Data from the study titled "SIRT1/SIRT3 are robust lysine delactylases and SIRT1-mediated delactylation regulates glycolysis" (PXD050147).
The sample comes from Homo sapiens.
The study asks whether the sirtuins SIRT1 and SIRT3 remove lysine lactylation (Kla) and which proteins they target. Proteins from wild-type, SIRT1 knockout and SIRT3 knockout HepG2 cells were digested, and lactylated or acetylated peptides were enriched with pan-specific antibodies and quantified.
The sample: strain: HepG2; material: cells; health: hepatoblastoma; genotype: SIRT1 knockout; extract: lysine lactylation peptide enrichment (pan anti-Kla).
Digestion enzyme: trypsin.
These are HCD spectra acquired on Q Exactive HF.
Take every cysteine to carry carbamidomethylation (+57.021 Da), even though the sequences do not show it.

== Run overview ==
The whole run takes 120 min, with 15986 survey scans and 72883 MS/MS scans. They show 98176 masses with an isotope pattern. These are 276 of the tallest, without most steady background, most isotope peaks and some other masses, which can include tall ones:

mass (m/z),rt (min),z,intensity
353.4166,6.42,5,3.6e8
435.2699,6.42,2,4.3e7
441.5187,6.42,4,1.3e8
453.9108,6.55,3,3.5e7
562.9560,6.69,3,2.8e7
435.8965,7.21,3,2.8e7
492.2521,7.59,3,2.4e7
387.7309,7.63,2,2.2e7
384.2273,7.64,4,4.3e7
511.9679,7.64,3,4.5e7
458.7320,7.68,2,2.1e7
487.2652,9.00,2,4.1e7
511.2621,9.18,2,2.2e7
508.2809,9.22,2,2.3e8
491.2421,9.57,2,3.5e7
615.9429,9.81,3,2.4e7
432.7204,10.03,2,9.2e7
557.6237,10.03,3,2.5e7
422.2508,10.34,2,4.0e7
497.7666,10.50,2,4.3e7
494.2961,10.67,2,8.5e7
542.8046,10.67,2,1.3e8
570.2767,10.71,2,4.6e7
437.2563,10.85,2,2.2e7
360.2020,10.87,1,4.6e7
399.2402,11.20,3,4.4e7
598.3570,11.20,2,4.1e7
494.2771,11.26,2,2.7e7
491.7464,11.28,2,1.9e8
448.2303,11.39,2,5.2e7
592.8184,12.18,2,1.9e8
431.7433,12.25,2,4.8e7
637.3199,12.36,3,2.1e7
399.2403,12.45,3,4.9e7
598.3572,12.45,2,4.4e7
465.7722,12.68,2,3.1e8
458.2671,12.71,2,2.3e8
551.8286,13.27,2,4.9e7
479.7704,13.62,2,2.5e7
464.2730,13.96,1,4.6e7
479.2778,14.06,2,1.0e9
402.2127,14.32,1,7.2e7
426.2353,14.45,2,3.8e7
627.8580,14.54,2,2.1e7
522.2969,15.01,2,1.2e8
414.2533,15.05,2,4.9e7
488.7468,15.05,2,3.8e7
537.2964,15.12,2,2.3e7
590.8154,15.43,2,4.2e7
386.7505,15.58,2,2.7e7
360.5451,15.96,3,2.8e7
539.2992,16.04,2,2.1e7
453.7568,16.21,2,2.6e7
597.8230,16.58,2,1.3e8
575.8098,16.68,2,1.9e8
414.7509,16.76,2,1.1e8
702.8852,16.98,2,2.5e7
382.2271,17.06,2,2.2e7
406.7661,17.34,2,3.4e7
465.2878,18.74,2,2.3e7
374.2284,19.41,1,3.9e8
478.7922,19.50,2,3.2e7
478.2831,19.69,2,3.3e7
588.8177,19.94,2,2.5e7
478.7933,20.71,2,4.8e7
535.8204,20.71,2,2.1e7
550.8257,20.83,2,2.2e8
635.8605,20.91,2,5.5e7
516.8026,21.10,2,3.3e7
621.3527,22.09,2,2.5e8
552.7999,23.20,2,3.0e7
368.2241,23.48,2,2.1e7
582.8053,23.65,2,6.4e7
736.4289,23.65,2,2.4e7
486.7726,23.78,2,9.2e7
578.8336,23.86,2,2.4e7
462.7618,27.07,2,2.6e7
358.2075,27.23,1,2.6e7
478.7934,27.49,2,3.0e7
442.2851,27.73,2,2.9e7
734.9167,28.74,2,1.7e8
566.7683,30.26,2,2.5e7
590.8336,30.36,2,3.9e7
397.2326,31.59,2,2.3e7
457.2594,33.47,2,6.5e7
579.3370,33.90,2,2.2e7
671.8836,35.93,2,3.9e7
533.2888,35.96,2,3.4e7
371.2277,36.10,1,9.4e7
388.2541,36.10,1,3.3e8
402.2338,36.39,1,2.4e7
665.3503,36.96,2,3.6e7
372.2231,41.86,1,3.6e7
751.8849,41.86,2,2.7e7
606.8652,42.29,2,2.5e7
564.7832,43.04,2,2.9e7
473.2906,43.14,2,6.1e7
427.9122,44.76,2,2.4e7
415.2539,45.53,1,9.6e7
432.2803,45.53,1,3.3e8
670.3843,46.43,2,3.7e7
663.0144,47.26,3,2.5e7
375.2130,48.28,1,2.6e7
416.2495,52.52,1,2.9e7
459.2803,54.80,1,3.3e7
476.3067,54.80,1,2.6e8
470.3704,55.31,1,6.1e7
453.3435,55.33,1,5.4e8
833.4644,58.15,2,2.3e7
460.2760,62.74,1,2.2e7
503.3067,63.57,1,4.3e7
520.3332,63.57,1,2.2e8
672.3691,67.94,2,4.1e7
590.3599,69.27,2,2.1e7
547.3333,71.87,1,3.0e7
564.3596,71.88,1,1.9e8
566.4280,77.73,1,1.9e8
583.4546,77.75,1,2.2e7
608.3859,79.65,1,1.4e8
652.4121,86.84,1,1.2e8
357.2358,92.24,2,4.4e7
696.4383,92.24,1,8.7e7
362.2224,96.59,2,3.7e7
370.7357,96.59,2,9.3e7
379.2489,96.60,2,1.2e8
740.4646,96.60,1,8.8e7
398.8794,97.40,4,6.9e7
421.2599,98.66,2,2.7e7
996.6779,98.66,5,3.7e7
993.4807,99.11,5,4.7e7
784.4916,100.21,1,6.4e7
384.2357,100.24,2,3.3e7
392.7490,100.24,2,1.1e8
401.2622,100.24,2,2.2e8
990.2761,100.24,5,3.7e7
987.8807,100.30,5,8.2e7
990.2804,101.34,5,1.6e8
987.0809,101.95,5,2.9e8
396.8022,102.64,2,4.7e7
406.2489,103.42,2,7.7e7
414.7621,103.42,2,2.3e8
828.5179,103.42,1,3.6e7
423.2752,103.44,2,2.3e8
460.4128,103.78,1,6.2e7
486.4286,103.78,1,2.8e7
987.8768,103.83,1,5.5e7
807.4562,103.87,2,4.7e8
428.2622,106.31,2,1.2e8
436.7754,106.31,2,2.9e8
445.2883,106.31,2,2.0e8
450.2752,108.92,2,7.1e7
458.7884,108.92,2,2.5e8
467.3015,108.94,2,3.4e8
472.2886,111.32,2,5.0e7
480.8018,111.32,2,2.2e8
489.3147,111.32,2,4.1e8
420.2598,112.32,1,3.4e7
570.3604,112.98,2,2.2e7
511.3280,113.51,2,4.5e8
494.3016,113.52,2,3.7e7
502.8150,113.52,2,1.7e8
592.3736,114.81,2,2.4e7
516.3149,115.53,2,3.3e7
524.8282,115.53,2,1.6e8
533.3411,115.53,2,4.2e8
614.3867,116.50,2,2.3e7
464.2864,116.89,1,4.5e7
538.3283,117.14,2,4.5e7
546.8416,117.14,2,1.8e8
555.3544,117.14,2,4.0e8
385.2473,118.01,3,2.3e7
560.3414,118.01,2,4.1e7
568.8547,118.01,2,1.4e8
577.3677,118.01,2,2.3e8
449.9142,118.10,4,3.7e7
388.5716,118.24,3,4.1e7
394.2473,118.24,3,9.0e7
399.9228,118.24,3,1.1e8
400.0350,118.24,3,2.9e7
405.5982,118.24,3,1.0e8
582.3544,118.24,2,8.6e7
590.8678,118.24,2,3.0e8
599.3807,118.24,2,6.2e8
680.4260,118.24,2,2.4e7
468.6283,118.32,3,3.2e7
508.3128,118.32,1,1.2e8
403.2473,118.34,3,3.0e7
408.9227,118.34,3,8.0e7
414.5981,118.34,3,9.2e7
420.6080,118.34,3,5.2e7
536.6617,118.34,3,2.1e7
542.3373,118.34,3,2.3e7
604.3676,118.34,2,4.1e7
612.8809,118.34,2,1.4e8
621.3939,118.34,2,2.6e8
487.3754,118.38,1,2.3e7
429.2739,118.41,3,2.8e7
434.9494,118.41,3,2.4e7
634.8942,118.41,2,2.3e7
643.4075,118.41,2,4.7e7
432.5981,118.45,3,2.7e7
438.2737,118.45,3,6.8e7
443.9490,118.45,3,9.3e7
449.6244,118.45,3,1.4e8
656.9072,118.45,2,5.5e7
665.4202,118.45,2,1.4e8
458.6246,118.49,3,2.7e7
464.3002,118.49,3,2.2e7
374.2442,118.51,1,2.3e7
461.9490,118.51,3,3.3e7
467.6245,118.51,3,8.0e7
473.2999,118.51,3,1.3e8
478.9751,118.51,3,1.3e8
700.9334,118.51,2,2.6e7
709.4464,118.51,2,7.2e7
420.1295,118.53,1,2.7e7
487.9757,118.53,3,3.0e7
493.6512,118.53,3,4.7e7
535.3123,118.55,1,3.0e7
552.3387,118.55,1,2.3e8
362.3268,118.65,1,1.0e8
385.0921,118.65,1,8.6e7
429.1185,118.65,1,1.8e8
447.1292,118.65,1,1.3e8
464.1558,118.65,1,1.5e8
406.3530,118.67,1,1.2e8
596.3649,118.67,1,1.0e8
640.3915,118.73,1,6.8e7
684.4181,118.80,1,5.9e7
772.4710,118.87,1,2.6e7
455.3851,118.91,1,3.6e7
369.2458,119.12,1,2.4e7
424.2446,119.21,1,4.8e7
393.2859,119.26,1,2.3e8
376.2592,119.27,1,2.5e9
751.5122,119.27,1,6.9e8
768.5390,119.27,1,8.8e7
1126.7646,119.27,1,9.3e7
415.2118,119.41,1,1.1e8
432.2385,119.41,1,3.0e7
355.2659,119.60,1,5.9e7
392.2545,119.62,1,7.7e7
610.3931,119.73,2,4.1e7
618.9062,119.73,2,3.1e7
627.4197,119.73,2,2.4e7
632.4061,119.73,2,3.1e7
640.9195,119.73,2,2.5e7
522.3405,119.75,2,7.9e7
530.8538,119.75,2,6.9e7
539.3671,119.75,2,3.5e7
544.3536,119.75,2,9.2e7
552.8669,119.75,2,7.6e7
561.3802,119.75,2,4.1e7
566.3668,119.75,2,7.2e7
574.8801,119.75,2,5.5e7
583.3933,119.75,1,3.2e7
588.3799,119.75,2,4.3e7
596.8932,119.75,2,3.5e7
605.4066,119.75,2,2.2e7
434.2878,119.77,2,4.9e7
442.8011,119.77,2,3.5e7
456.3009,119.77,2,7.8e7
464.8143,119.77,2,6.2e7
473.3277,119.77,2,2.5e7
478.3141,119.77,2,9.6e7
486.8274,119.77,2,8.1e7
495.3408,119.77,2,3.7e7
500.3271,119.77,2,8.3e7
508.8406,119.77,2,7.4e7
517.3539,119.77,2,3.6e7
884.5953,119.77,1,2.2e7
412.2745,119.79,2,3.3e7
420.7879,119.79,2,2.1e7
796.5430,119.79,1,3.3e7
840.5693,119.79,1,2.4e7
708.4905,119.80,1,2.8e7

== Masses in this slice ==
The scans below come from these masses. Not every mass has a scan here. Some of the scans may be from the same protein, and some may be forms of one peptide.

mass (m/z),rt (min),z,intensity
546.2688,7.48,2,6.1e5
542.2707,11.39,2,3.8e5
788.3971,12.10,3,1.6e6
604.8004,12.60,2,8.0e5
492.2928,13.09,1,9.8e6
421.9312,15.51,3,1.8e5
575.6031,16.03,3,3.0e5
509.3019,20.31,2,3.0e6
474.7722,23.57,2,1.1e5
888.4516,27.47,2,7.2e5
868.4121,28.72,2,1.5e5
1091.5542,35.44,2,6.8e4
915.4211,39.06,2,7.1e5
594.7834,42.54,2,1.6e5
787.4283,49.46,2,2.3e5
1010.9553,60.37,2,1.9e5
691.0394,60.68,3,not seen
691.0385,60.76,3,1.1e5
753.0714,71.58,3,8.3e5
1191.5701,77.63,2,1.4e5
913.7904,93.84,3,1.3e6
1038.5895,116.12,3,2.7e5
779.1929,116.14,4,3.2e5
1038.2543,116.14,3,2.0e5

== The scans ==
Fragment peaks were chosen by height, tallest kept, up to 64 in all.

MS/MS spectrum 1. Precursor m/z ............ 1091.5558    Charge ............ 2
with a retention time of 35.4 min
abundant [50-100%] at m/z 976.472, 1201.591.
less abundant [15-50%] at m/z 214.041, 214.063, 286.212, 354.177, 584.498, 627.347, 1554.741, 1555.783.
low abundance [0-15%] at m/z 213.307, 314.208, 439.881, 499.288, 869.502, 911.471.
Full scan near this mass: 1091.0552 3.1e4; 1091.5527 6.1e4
Best hit: K[+72.0211]IGQQPQQPGAPPQQDYTK as its M+1 isotope
Confidence in the match: 0.40
Alternative assignments: something unlisted (confidence 0.60)
Peak annotations: 976.47: y8 | 1201.59: y11 | 286.21: a2 | 627.35: b5 | 354.18: QQP internal | 1554.74: y14 | 314.21: b2 | 499.29: b4

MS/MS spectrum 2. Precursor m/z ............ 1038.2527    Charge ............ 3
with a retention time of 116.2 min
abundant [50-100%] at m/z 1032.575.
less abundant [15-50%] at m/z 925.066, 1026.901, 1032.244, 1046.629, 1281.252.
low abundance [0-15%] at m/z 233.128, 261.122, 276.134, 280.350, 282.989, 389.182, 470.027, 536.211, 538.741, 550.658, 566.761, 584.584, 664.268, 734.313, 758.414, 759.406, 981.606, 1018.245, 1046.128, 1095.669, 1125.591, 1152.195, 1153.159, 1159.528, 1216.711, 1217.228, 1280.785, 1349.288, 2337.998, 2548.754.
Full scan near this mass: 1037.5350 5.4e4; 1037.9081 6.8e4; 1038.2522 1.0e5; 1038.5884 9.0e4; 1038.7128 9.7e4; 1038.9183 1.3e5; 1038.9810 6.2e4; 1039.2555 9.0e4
Best hit: not identified

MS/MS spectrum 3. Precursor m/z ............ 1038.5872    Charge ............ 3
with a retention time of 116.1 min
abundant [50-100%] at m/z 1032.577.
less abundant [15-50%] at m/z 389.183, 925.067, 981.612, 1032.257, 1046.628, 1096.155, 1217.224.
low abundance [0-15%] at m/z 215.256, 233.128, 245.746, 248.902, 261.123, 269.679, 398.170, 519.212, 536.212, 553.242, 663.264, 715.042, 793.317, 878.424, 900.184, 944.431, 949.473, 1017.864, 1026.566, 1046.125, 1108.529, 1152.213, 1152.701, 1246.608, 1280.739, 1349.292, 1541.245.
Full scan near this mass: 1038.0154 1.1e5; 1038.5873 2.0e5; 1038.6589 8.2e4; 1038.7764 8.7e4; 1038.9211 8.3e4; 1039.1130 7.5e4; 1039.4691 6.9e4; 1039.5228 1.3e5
Best hit: QATDHQELVEIPTRPLLTK[+72.0211]LSLITAPR as its M+1 isotope
Confidence in the match: 0.40
Alternative assignments: something unlisted (confidence 0.60)
Peak annotations: 1032.58: p-NH3 3+ | 1032.26: p-H2O 3+ | 981.61: y17 2+ | 925.07: y16 2+ | 1046.63: y18 2+ 13C | 1280.74: y22 2+ | 1152.21: y20 2+ | 1046.13: y18 2+ | 536.21: b5-NH3 | 398.17: b4-H2O | 1349.29: y23 2+ | 793.32: b7-NH3 | 1246.61: b11-H2O | 553.24: b5

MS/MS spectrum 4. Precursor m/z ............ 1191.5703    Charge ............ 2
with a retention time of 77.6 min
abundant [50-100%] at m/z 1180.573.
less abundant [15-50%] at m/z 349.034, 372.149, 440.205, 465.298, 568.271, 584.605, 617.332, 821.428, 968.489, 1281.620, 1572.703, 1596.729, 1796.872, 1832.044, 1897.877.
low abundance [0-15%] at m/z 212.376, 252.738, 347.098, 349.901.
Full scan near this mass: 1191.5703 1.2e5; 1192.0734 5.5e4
Best hit: IGGDAATTVNNSTPDFGFGGQK[+72.0211]R
Confidence in the match: 0.40
Alternative assignments: something unlisted (confidence 0.60)
Peak annotations: 1180.57: y10 | 1596.73: y14 | 968.49: y8 | 1281.62: y11 | 1897.88: y17 | 617.33: y5 | 568.27: b7-H2O | 1796.87: y16 | 821.43: y7

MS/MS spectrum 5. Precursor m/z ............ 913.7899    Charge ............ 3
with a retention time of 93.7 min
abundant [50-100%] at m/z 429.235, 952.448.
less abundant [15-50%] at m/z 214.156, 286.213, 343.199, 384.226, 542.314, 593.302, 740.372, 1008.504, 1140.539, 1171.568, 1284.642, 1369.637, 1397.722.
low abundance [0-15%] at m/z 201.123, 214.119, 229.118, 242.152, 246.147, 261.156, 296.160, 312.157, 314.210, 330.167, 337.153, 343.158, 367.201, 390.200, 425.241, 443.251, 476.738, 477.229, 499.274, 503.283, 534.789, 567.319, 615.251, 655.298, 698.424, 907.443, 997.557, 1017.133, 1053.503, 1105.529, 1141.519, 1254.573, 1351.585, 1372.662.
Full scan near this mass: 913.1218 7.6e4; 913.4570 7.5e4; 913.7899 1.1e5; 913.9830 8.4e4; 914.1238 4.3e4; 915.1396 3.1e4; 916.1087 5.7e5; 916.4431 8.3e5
Best hit: QIAAK[+72.0211]IGGDAATTVNNSTPDFGFGGQK as its M+2 isotope
Confidence in the match: 0.40
Alternative assignments: something unlisted (confidence 0.60)
Peak annotations: 952.45: y9 | 740.37: y7 | 593.30: y6 | 384.23: b4 | 214.16: a2 | 1140.54: y11 | 343.20: AAK[+72.0211] internal | 567.32: b5-NH3 | 1254.57: y12 | 1053.50: y10 | 242.15: b2 | 1351.59: y13-NH3 | 534.79: b11 2+ | 907.44: p-NH3 3+ | 499.27: b10 2+ | 367.20: b4-NH3 | 476.74: y9 2+ | 296.16: b3-NH3

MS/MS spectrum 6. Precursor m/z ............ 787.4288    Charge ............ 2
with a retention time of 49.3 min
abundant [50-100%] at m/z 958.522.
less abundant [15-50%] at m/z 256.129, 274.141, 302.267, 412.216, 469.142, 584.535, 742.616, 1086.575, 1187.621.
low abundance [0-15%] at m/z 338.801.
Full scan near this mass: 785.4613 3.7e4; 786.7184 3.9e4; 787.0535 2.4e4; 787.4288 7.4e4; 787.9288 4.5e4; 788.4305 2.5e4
Best hit: SVSLTGAPESVQK[+72.0211]AK
Confidence in the match: 0.35
Alternative assignments: something unlisted (confidence 0.65)
Peak annotations: 958.52: y8 | 1086.58: y10 | 256.13: b3-H2O | 274.14: b3 | 1187.62: y11

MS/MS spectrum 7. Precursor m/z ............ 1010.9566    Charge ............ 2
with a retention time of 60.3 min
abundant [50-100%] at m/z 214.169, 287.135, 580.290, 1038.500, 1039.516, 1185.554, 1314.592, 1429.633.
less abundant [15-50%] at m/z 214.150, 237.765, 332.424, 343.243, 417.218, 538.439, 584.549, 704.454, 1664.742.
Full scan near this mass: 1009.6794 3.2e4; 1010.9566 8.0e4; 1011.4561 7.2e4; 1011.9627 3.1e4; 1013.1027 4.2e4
Best hit: GTGAASFDEFGNSK[+72.0211]YQNR
Confidence in the match: 0.40
Alternative assignments: something unlisted (confidence 0.60)
Peak annotations: 1038.50: y8 | 1314.59: y10 | 1185.55: y9 | 1429.63: y11 | 287.14: b4 | 580.29: y4 | 417.22: y3

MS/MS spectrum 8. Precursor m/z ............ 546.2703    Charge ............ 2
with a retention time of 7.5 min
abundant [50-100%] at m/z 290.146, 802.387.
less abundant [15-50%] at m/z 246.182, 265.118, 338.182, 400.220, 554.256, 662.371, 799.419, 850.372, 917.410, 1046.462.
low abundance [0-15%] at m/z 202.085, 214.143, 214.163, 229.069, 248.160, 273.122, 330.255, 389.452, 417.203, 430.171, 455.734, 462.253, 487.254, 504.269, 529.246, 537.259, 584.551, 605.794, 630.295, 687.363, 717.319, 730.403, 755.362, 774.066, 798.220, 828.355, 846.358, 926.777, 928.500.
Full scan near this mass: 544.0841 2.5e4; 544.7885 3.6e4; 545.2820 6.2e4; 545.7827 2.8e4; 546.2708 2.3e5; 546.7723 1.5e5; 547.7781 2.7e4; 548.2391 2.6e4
Best hit: YEHK[+72.0211]SEVK
Confidence in the match: 0.75
Alternative assignments: something unlisted (confidence 0.25)
Peak annotations: 400.22: y6 2+ | 246.18: y2 | 265.12: a2 | 799.42: y6 | 662.37: y5 | 554.26: EHK[+72.0211]S internal | 430.17: b3 | 462.25: y4 | 846.36: b6 | 828.36: b6-H2O | 537.26: p-H2O 2+ | 630.30: b4 | 717.32: b5 | 455.73: y7-H2O 2+

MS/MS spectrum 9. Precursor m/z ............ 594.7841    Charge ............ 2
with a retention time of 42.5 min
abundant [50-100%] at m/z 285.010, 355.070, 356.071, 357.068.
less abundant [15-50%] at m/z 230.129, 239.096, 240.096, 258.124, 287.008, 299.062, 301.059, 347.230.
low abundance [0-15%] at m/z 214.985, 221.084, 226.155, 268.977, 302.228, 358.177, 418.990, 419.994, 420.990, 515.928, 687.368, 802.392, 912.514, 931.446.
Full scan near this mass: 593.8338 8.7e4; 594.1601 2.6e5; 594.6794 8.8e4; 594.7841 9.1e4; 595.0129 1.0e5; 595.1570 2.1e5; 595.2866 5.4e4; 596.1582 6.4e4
Best hit: AWEEYYK[+72.0211]K
Confidence in the match: 0.35
Alternative assignments: something unlisted (confidence 0.65)
Peak annotations: 347.23: y2 | 258.12: b2 | 230.13: a2 | 802.39: y5 | 931.45: y6

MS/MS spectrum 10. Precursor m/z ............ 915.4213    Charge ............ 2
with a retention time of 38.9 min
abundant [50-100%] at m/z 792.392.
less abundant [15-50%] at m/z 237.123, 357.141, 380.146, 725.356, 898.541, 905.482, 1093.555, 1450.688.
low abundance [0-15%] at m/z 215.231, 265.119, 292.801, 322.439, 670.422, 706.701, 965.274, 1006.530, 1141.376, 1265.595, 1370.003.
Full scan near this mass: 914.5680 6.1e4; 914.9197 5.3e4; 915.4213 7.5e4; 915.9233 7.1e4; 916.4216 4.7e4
Best hit: TYDPSGDSTLPTCSK[+72.0211]K as its M+1 isotope
Confidence in the match: 0.35
Alternative assignments: something unlisted (confidence 0.65)
Peak annotations: 792.39: y6 | 237.12: a2 | 357.14: DPSG internal | 380.15: b3 | 725.36: y13 2+ | 905.48: y7 | 1093.56: y9 | 1265.60: y11 | 265.12: b2 | 1006.53: y8

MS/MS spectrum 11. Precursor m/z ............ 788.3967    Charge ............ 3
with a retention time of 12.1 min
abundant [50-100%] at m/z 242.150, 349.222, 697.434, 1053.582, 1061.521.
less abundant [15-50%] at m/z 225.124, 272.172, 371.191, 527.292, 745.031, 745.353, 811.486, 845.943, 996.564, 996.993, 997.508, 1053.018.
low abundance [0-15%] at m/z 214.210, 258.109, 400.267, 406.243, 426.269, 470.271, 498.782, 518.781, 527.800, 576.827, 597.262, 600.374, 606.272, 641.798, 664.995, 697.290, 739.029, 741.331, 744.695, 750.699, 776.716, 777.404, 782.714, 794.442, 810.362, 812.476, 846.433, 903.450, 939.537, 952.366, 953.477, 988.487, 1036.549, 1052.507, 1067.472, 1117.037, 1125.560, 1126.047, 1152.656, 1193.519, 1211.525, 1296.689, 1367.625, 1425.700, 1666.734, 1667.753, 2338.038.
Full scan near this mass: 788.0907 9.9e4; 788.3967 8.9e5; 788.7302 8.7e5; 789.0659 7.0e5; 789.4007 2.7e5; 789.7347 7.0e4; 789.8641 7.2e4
Best hit: LQEVDSLWKEFETPEKANK[+72.0211]
Confidence in the match: 0.20
Alternative assignments: LQEVDSLWKEFETPEK[+72.0211]ANK (confidence 0.10); something unlisted (confidence 0.70)
The doubt is over which residue is modified.
Peak annotations, assuming the first: 242.15: b2 | 1061.52: y17 2+ | 1053.02: y17-NH3 2+ | 996.99: y16 2+ | 225.12: b2-NH3 | 371.19: b3 | 1052.51: y17-H2O 2+ | 1117.04: y18-NH3 2+ | 846.43: y13 2+ | 782.71: p-NH3 3+ | 750.70: y18 3+ | 953.48: b8-H2O | 1125.56: y18 2+ | 988.49: y8

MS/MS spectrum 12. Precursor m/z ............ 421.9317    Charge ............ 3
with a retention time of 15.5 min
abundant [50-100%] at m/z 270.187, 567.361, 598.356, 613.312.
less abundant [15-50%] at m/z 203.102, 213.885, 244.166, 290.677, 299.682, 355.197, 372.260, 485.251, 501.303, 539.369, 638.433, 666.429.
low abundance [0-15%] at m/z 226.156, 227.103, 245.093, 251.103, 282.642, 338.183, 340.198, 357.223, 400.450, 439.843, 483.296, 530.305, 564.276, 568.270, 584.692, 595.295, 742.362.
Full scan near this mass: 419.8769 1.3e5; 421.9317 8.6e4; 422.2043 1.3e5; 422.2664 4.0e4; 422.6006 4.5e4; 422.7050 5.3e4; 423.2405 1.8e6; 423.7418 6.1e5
Best hit: K[+72.0211]RPLVPEKPK
Confidence in the match: 0.90
Peak annotations: 567.36: b4 | 598.36: y5 | 299.68: y5 2+ | 539.37: a4 | 244.17: y2 | 638.43: a5 | 290.68: y5-H2O 2+ | 355.20: PEK internal | 501.30: y4 | 666.43: b5 | 372.26: y3 | 227.10: PE internal | 357.22: b2 | 483.30: y4-H2O | 226.16: y2-H2O | 340.20: b2-NH3

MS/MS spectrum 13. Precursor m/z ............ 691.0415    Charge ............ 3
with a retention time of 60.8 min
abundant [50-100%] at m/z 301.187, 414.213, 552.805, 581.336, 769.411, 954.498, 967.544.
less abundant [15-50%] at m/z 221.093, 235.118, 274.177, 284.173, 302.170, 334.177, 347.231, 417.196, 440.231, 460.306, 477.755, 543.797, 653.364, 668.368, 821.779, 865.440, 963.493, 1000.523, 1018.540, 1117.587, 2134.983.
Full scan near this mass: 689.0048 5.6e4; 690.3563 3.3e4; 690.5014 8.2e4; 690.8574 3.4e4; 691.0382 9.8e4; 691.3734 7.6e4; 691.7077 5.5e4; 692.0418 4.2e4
Best hit: YGLIYHASLVGQTSPK[+72.0211]HK
Confidence in the match: 0.40
Alternative assignments: something unlisted (confidence 0.60)
Peak annotations: 954.50: y8 | 581.34: y4 | 769.41: y6 | 414.21: IYH internal | 221.09: b2 | 334.18: b3 | 284.17: y2 | 1018.54: b9 | 1117.59: b10 | 1000.52: b9-H2O | 668.37: y5 | 440.23: y7-H2O 2+ | 477.76: y8 2+

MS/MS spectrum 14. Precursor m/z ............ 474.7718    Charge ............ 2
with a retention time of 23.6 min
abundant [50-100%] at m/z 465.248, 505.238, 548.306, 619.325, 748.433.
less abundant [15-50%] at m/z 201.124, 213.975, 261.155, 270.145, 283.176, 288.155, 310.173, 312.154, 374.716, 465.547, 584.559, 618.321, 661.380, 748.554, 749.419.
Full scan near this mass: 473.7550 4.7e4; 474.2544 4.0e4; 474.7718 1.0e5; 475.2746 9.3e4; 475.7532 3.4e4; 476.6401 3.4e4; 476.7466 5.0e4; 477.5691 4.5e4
Best hit: SLSISK[+72.0211]NK
Confidence in the match: 0.85
Alternative assignments: something unlisted (confidence 0.15)
Peak annotations: 748.43: y6 | 548.31: y4 | 201.12: b2 | 661.38: y5 | 288.16: b3 | 261.16: y2 | 270.15: b3-H2O | 374.72: y6 2+

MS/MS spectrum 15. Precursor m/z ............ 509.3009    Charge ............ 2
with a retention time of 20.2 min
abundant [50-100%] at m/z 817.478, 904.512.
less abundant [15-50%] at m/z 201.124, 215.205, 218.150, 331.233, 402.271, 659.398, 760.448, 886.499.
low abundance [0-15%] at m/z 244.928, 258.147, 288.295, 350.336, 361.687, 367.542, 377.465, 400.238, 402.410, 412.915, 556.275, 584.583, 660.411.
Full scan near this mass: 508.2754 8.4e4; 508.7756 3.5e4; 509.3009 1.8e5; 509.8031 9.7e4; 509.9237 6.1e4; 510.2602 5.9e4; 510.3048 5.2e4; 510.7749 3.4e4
Best hit: ISGTGK[+72.0211]ALAK
Confidence in the match: 0.75
Alternative assignments: something unlisted (confidence 0.25)
Peak annotations: 904.51: y9 | 817.48: y8 | 659.40: y6 | 201.12: b2 | 402.27: y4 | 886.50: y9-H2O | 331.23: y3 | 218.15: y2 | 760.45: y7 | 400.24: y8-H2O 2+ | 258.15: b3

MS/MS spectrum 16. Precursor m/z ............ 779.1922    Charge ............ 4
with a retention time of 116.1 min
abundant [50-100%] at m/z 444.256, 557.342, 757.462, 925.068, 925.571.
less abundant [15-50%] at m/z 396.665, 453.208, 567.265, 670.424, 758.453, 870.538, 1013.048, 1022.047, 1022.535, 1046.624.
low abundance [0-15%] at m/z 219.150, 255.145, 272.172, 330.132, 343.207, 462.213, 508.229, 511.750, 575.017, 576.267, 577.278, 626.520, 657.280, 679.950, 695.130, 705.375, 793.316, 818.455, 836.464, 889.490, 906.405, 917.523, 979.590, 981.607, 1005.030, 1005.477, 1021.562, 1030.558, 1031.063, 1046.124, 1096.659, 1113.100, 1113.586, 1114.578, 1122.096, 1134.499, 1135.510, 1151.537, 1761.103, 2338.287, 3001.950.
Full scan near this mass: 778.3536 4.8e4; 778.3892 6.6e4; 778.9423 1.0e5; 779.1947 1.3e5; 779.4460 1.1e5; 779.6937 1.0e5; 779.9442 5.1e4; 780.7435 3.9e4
Best hit: QATDHQELVEIPTRPLLTK[+72.0211]LSLITAPR as its M+1 isotope
Confidence in the match: 0.40
Alternative assignments: something unlisted (confidence 0.60)
Peak annotations: 925.57: y16 2+ 13C | 925.07: y16 2+ | 444.26: y4 | 557.34: y5 | 757.46: y7 | 1022.05: b18 2+ | 870.54: y8 | 453.21: b8-H2O 2+ | 1046.62: y18 2+ 13C | 670.42: y6 | 396.67: b7-H2O 2+ | 1013.05: b18-H2O 2+ | 567.27: b10-H2O 2+ | 255.15: y2-NH3 | 343.21: y3 | 981.61: y17 2+ | 1151.54: b10 | 272.17: y2 | 793.32: b7-NH3 | 1046.12: y18 2+ | 576.27: b10 2+ | 1113.10: b19-H2O 2+ | 906.41: b8-NH3 | 1135.51: b10-NH3 13C | 2338.29: b20-H2O | 1005.48: b9-NH3 | 1134.50: b10-NH3 | 462.21: b8 2+ | 1122.10: b19 2+ | 511.75: b9 2+ | 1113.59: b19-NH3 2+

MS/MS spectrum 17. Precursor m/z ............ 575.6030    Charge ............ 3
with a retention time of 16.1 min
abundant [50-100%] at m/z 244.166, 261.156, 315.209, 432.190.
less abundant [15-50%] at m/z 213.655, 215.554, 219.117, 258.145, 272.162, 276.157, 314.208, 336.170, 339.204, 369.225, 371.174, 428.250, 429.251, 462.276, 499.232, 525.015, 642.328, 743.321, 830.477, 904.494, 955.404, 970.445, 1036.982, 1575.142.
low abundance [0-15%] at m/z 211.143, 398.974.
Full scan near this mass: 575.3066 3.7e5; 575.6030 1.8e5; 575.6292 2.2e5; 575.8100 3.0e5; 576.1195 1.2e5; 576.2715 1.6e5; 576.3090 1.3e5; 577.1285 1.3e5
Best hit: K[+72.0211]ACPLQPDHTNDEK
Confidence in the match: 0.40
Alternative assignments: something unlisted (confidence 0.60)
Peak annotations: 244.17: a2 | 432.19: b3 | 955.40: y8 | 272.16: b2 | 258.15: y2-H2O | 276.16: y2 | 371.17: CPL internal | 642.33: b5 | 339.20: PLQ internal | 499.23: CPLQ internal | 743.32: y6

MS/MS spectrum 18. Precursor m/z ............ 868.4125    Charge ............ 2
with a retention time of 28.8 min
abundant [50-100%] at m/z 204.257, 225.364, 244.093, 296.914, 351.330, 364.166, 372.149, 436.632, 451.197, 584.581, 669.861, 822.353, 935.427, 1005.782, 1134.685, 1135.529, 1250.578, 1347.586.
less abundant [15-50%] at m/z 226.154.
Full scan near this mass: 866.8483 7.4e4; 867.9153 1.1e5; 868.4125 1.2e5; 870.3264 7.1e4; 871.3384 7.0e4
Best hit: GGEQIN[+0.9840]K[+72.0211]IQQDSGCK as its M+1 isotope
Confidence in the match: 0.45
Alternative assignments: GGEQINK[+72.0211]IQQDSGCK as its M+2 isotope (confidence 0.45)
A deamidated peptide is hard to tell from a heavier isotope of the unmodified one.
Peak annotations, assuming the first: 372.15: b4 | 935.43: y8 | 244.09: b3 | 1250.58: y10 | 822.35: y7 | 451.20: y4 | 1135.53: y9 | 364.17: y3

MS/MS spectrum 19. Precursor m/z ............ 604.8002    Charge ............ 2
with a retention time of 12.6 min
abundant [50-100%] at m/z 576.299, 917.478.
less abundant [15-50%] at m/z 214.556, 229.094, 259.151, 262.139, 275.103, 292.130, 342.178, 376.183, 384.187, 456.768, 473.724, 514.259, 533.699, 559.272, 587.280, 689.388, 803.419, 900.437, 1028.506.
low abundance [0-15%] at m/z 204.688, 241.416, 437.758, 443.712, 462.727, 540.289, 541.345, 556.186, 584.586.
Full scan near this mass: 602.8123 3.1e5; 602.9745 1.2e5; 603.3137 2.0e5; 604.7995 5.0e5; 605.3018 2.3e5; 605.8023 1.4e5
Best hit: YQNNIK[+72.0211]NDK
Confidence in the match: 0.90
Peak annotations: 917.48: y7 | 576.30: y4 | 376.18: y3 | 292.13: b2 | 689.39: y5 | 275.10: b2-NH3 | 1028.51: y8-NH3 | 803.42: y6 | 900.44: y7-NH3 | 342.18: NNI internal | 262.14: y2 | 229.09: NN internal | 514.26: y8-H2O 2+ | 559.27: y4-NH3

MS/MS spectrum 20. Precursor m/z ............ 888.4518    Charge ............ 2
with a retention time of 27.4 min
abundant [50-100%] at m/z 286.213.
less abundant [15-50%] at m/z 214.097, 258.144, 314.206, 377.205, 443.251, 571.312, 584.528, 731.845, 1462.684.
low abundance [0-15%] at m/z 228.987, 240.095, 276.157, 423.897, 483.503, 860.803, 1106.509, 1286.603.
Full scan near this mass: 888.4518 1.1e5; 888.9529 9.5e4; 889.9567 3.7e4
Best hit: K[+72.0211]IEQVDKEDEITEK
Confidence in the match: 0.75
Alternative assignments: something unlisted (confidence 0.25)
Peak annotations: 286.21: a2 | 377.21: y3 | 1462.68: y12 | 314.21: b2 | 443.25: b3 | 258.14: y2-H2O | 731.85: y12 2+ | 571.31: b4 | 1106.51: y9 | 276.16: y2 | 1286.60: b10

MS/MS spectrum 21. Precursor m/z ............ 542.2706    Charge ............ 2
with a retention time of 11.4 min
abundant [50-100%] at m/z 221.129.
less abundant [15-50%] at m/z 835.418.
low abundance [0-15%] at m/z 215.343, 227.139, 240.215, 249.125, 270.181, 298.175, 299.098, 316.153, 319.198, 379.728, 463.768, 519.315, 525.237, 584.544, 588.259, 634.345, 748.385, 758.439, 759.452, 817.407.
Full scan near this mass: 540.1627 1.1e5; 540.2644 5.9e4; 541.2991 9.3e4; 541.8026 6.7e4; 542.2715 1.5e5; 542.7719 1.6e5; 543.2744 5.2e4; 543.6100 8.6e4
Best hit: TFSNDK[+72.0211]ATK
Confidence in the match: 0.90
Peak annotations: 221.13: a2 | 835.42: y7 | 519.32: y4 | 634.35: y5 | 319.20: y3 | 748.39: y6 | 249.13: b2 | 817.41: y7-H2O | 316.15: DK[+72.0211] internal

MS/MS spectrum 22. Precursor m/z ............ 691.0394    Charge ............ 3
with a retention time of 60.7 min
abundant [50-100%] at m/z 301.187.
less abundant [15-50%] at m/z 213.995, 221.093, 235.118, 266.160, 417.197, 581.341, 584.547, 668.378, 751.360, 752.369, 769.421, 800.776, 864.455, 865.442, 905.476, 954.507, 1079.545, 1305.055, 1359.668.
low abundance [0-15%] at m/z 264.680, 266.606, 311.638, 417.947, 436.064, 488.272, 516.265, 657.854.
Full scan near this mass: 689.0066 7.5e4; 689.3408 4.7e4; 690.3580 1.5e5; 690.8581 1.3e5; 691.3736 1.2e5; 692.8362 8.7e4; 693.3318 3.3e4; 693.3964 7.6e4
Best hit: YGLIYHASLVGQTSPK[+72.0211]HK
Confidence in the match: 0.40
Alternative assignments: something unlisted (confidence 0.60)
Peak annotations: 581.34: y4 | 954.51: y8 | 769.42: y6 | 668.38: y5 | 221.09: b2 | 266.16: y2-H2O

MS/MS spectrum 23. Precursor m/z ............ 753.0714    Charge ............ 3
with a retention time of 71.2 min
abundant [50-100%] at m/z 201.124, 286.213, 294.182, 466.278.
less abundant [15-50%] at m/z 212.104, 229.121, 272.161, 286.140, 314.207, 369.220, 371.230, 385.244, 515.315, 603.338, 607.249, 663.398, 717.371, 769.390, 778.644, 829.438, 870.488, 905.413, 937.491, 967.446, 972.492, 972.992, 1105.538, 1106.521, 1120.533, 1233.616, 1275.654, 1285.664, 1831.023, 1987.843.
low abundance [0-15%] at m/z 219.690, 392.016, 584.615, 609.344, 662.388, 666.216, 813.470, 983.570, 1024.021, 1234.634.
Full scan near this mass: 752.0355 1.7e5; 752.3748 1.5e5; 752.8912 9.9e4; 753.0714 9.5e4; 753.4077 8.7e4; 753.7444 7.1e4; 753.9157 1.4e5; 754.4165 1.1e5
Best hit: K[+72.0211]LASQGDSISSQLGPIHPPPR
Confidence in the match: 0.75
Alternative assignments: something unlisted (confidence 0.25)
Peak annotations: 286.21: a2 | 466.28: y4 | 272.16: LAS internal | 385.24: b3 | 314.21: b2 | 870.49: y8 | 972.49: b9 | 369.22: y3 | 829.44: y16 2+ | 603.34: y5 | 813.47: y7 | 983.57: y9

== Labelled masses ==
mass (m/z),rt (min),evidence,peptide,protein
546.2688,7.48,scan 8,YEHK[+72.0211]SEVK (uncertain),"NOP58, if the peptide is right"
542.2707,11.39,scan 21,TFSNDK[+72.0211]ATK,GTF2B
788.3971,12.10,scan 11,LQEVDSLWKEFETPEKANK[+72.0211] (only a guess),"NOP58, if the peptide is right"
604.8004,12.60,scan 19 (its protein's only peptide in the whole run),YQNNIK[+72.0211]NDK,PRIM1 (rests on one peptide)
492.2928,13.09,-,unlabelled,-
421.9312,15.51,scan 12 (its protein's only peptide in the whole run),K[+72.0211]RPLVPEKPK,BAHD1 (rests on one peptide)
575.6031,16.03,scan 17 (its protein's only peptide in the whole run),K[+72.0211]ACPLQPDHTNDEK (only a guess),"PCLAF, if the peptide is right (rests on one peptide)"
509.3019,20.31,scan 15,ISGTGK[+72.0211]ALAK (uncertain),"NOP58, if the peptide is right"
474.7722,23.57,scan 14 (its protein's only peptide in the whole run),SLSISK[+72.0211]NK,FAN1 (rests on one peptide)
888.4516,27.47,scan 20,K[+72.0211]IEQVDKEDEITEK (uncertain),"NOP58, if the peptide is right"
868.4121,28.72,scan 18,GGEQIN[+0.9840]K[+72.0211]IQQDSGCK as its M+1 isotope (uncertain),KHSRP
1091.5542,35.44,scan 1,K[+72.0211]IGQQPQQPGAPPQQDYTK as its M+1 isotope (only a guess),"KHSRP, if the peptide is right"
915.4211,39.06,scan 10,TYDPSGDSTLPTCSK[+72.0211]K as its M+1 isotope (only a guess),"NOP58, if the peptide is right"
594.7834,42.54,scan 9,AWEEYYK[+72.0211]K (only a guess),"KHSRP (or a close relative), if the peptide is right"
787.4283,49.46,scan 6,SVSLTGAPESVQK[+72.0211]AK (only a guess),"KHSRP, if the peptide is right"
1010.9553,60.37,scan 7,GTGAASFDEFGNSK[+72.0211]YQNR (only a guess),"GTF2B, if the peptide is right"
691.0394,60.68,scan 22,YGLIYHASLVGQTSPK[+72.0211]HK (only a guess),"NOP58, if the peptide is right"
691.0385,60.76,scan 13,YGLIYHASLVGQTSPK[+72.0211]HK (only a guess),"NOP58, if the peptide is right"
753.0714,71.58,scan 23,K[+72.0211]LASQGDSISSQLGPIHPPPR (uncertain),"KHSRP, if the peptide is right"
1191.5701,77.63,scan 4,IGGDAATTVNNSTPDFGFGGQK[+72.0211]R (only a guess),"KHSRP, if the peptide is right"
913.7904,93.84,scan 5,QIAAK[+72.0211]IGGDAATTVNNSTPDFGFGGQK as its M+2 isotope (only a guess),"KHSRP, if the peptide is right"
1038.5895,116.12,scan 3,QATDHQELVEIPTRPLLTK[+72.0211]LSLITAPR as its M+1 isotope (only a guess),"MISP, if the peptide is right"
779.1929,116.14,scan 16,QATDHQELVEIPTRPLLTK[+72.0211]LSLITAPR as its M+1 isotope (only a guess),"MISP, if the peptide is right"
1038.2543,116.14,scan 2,unlabelled,-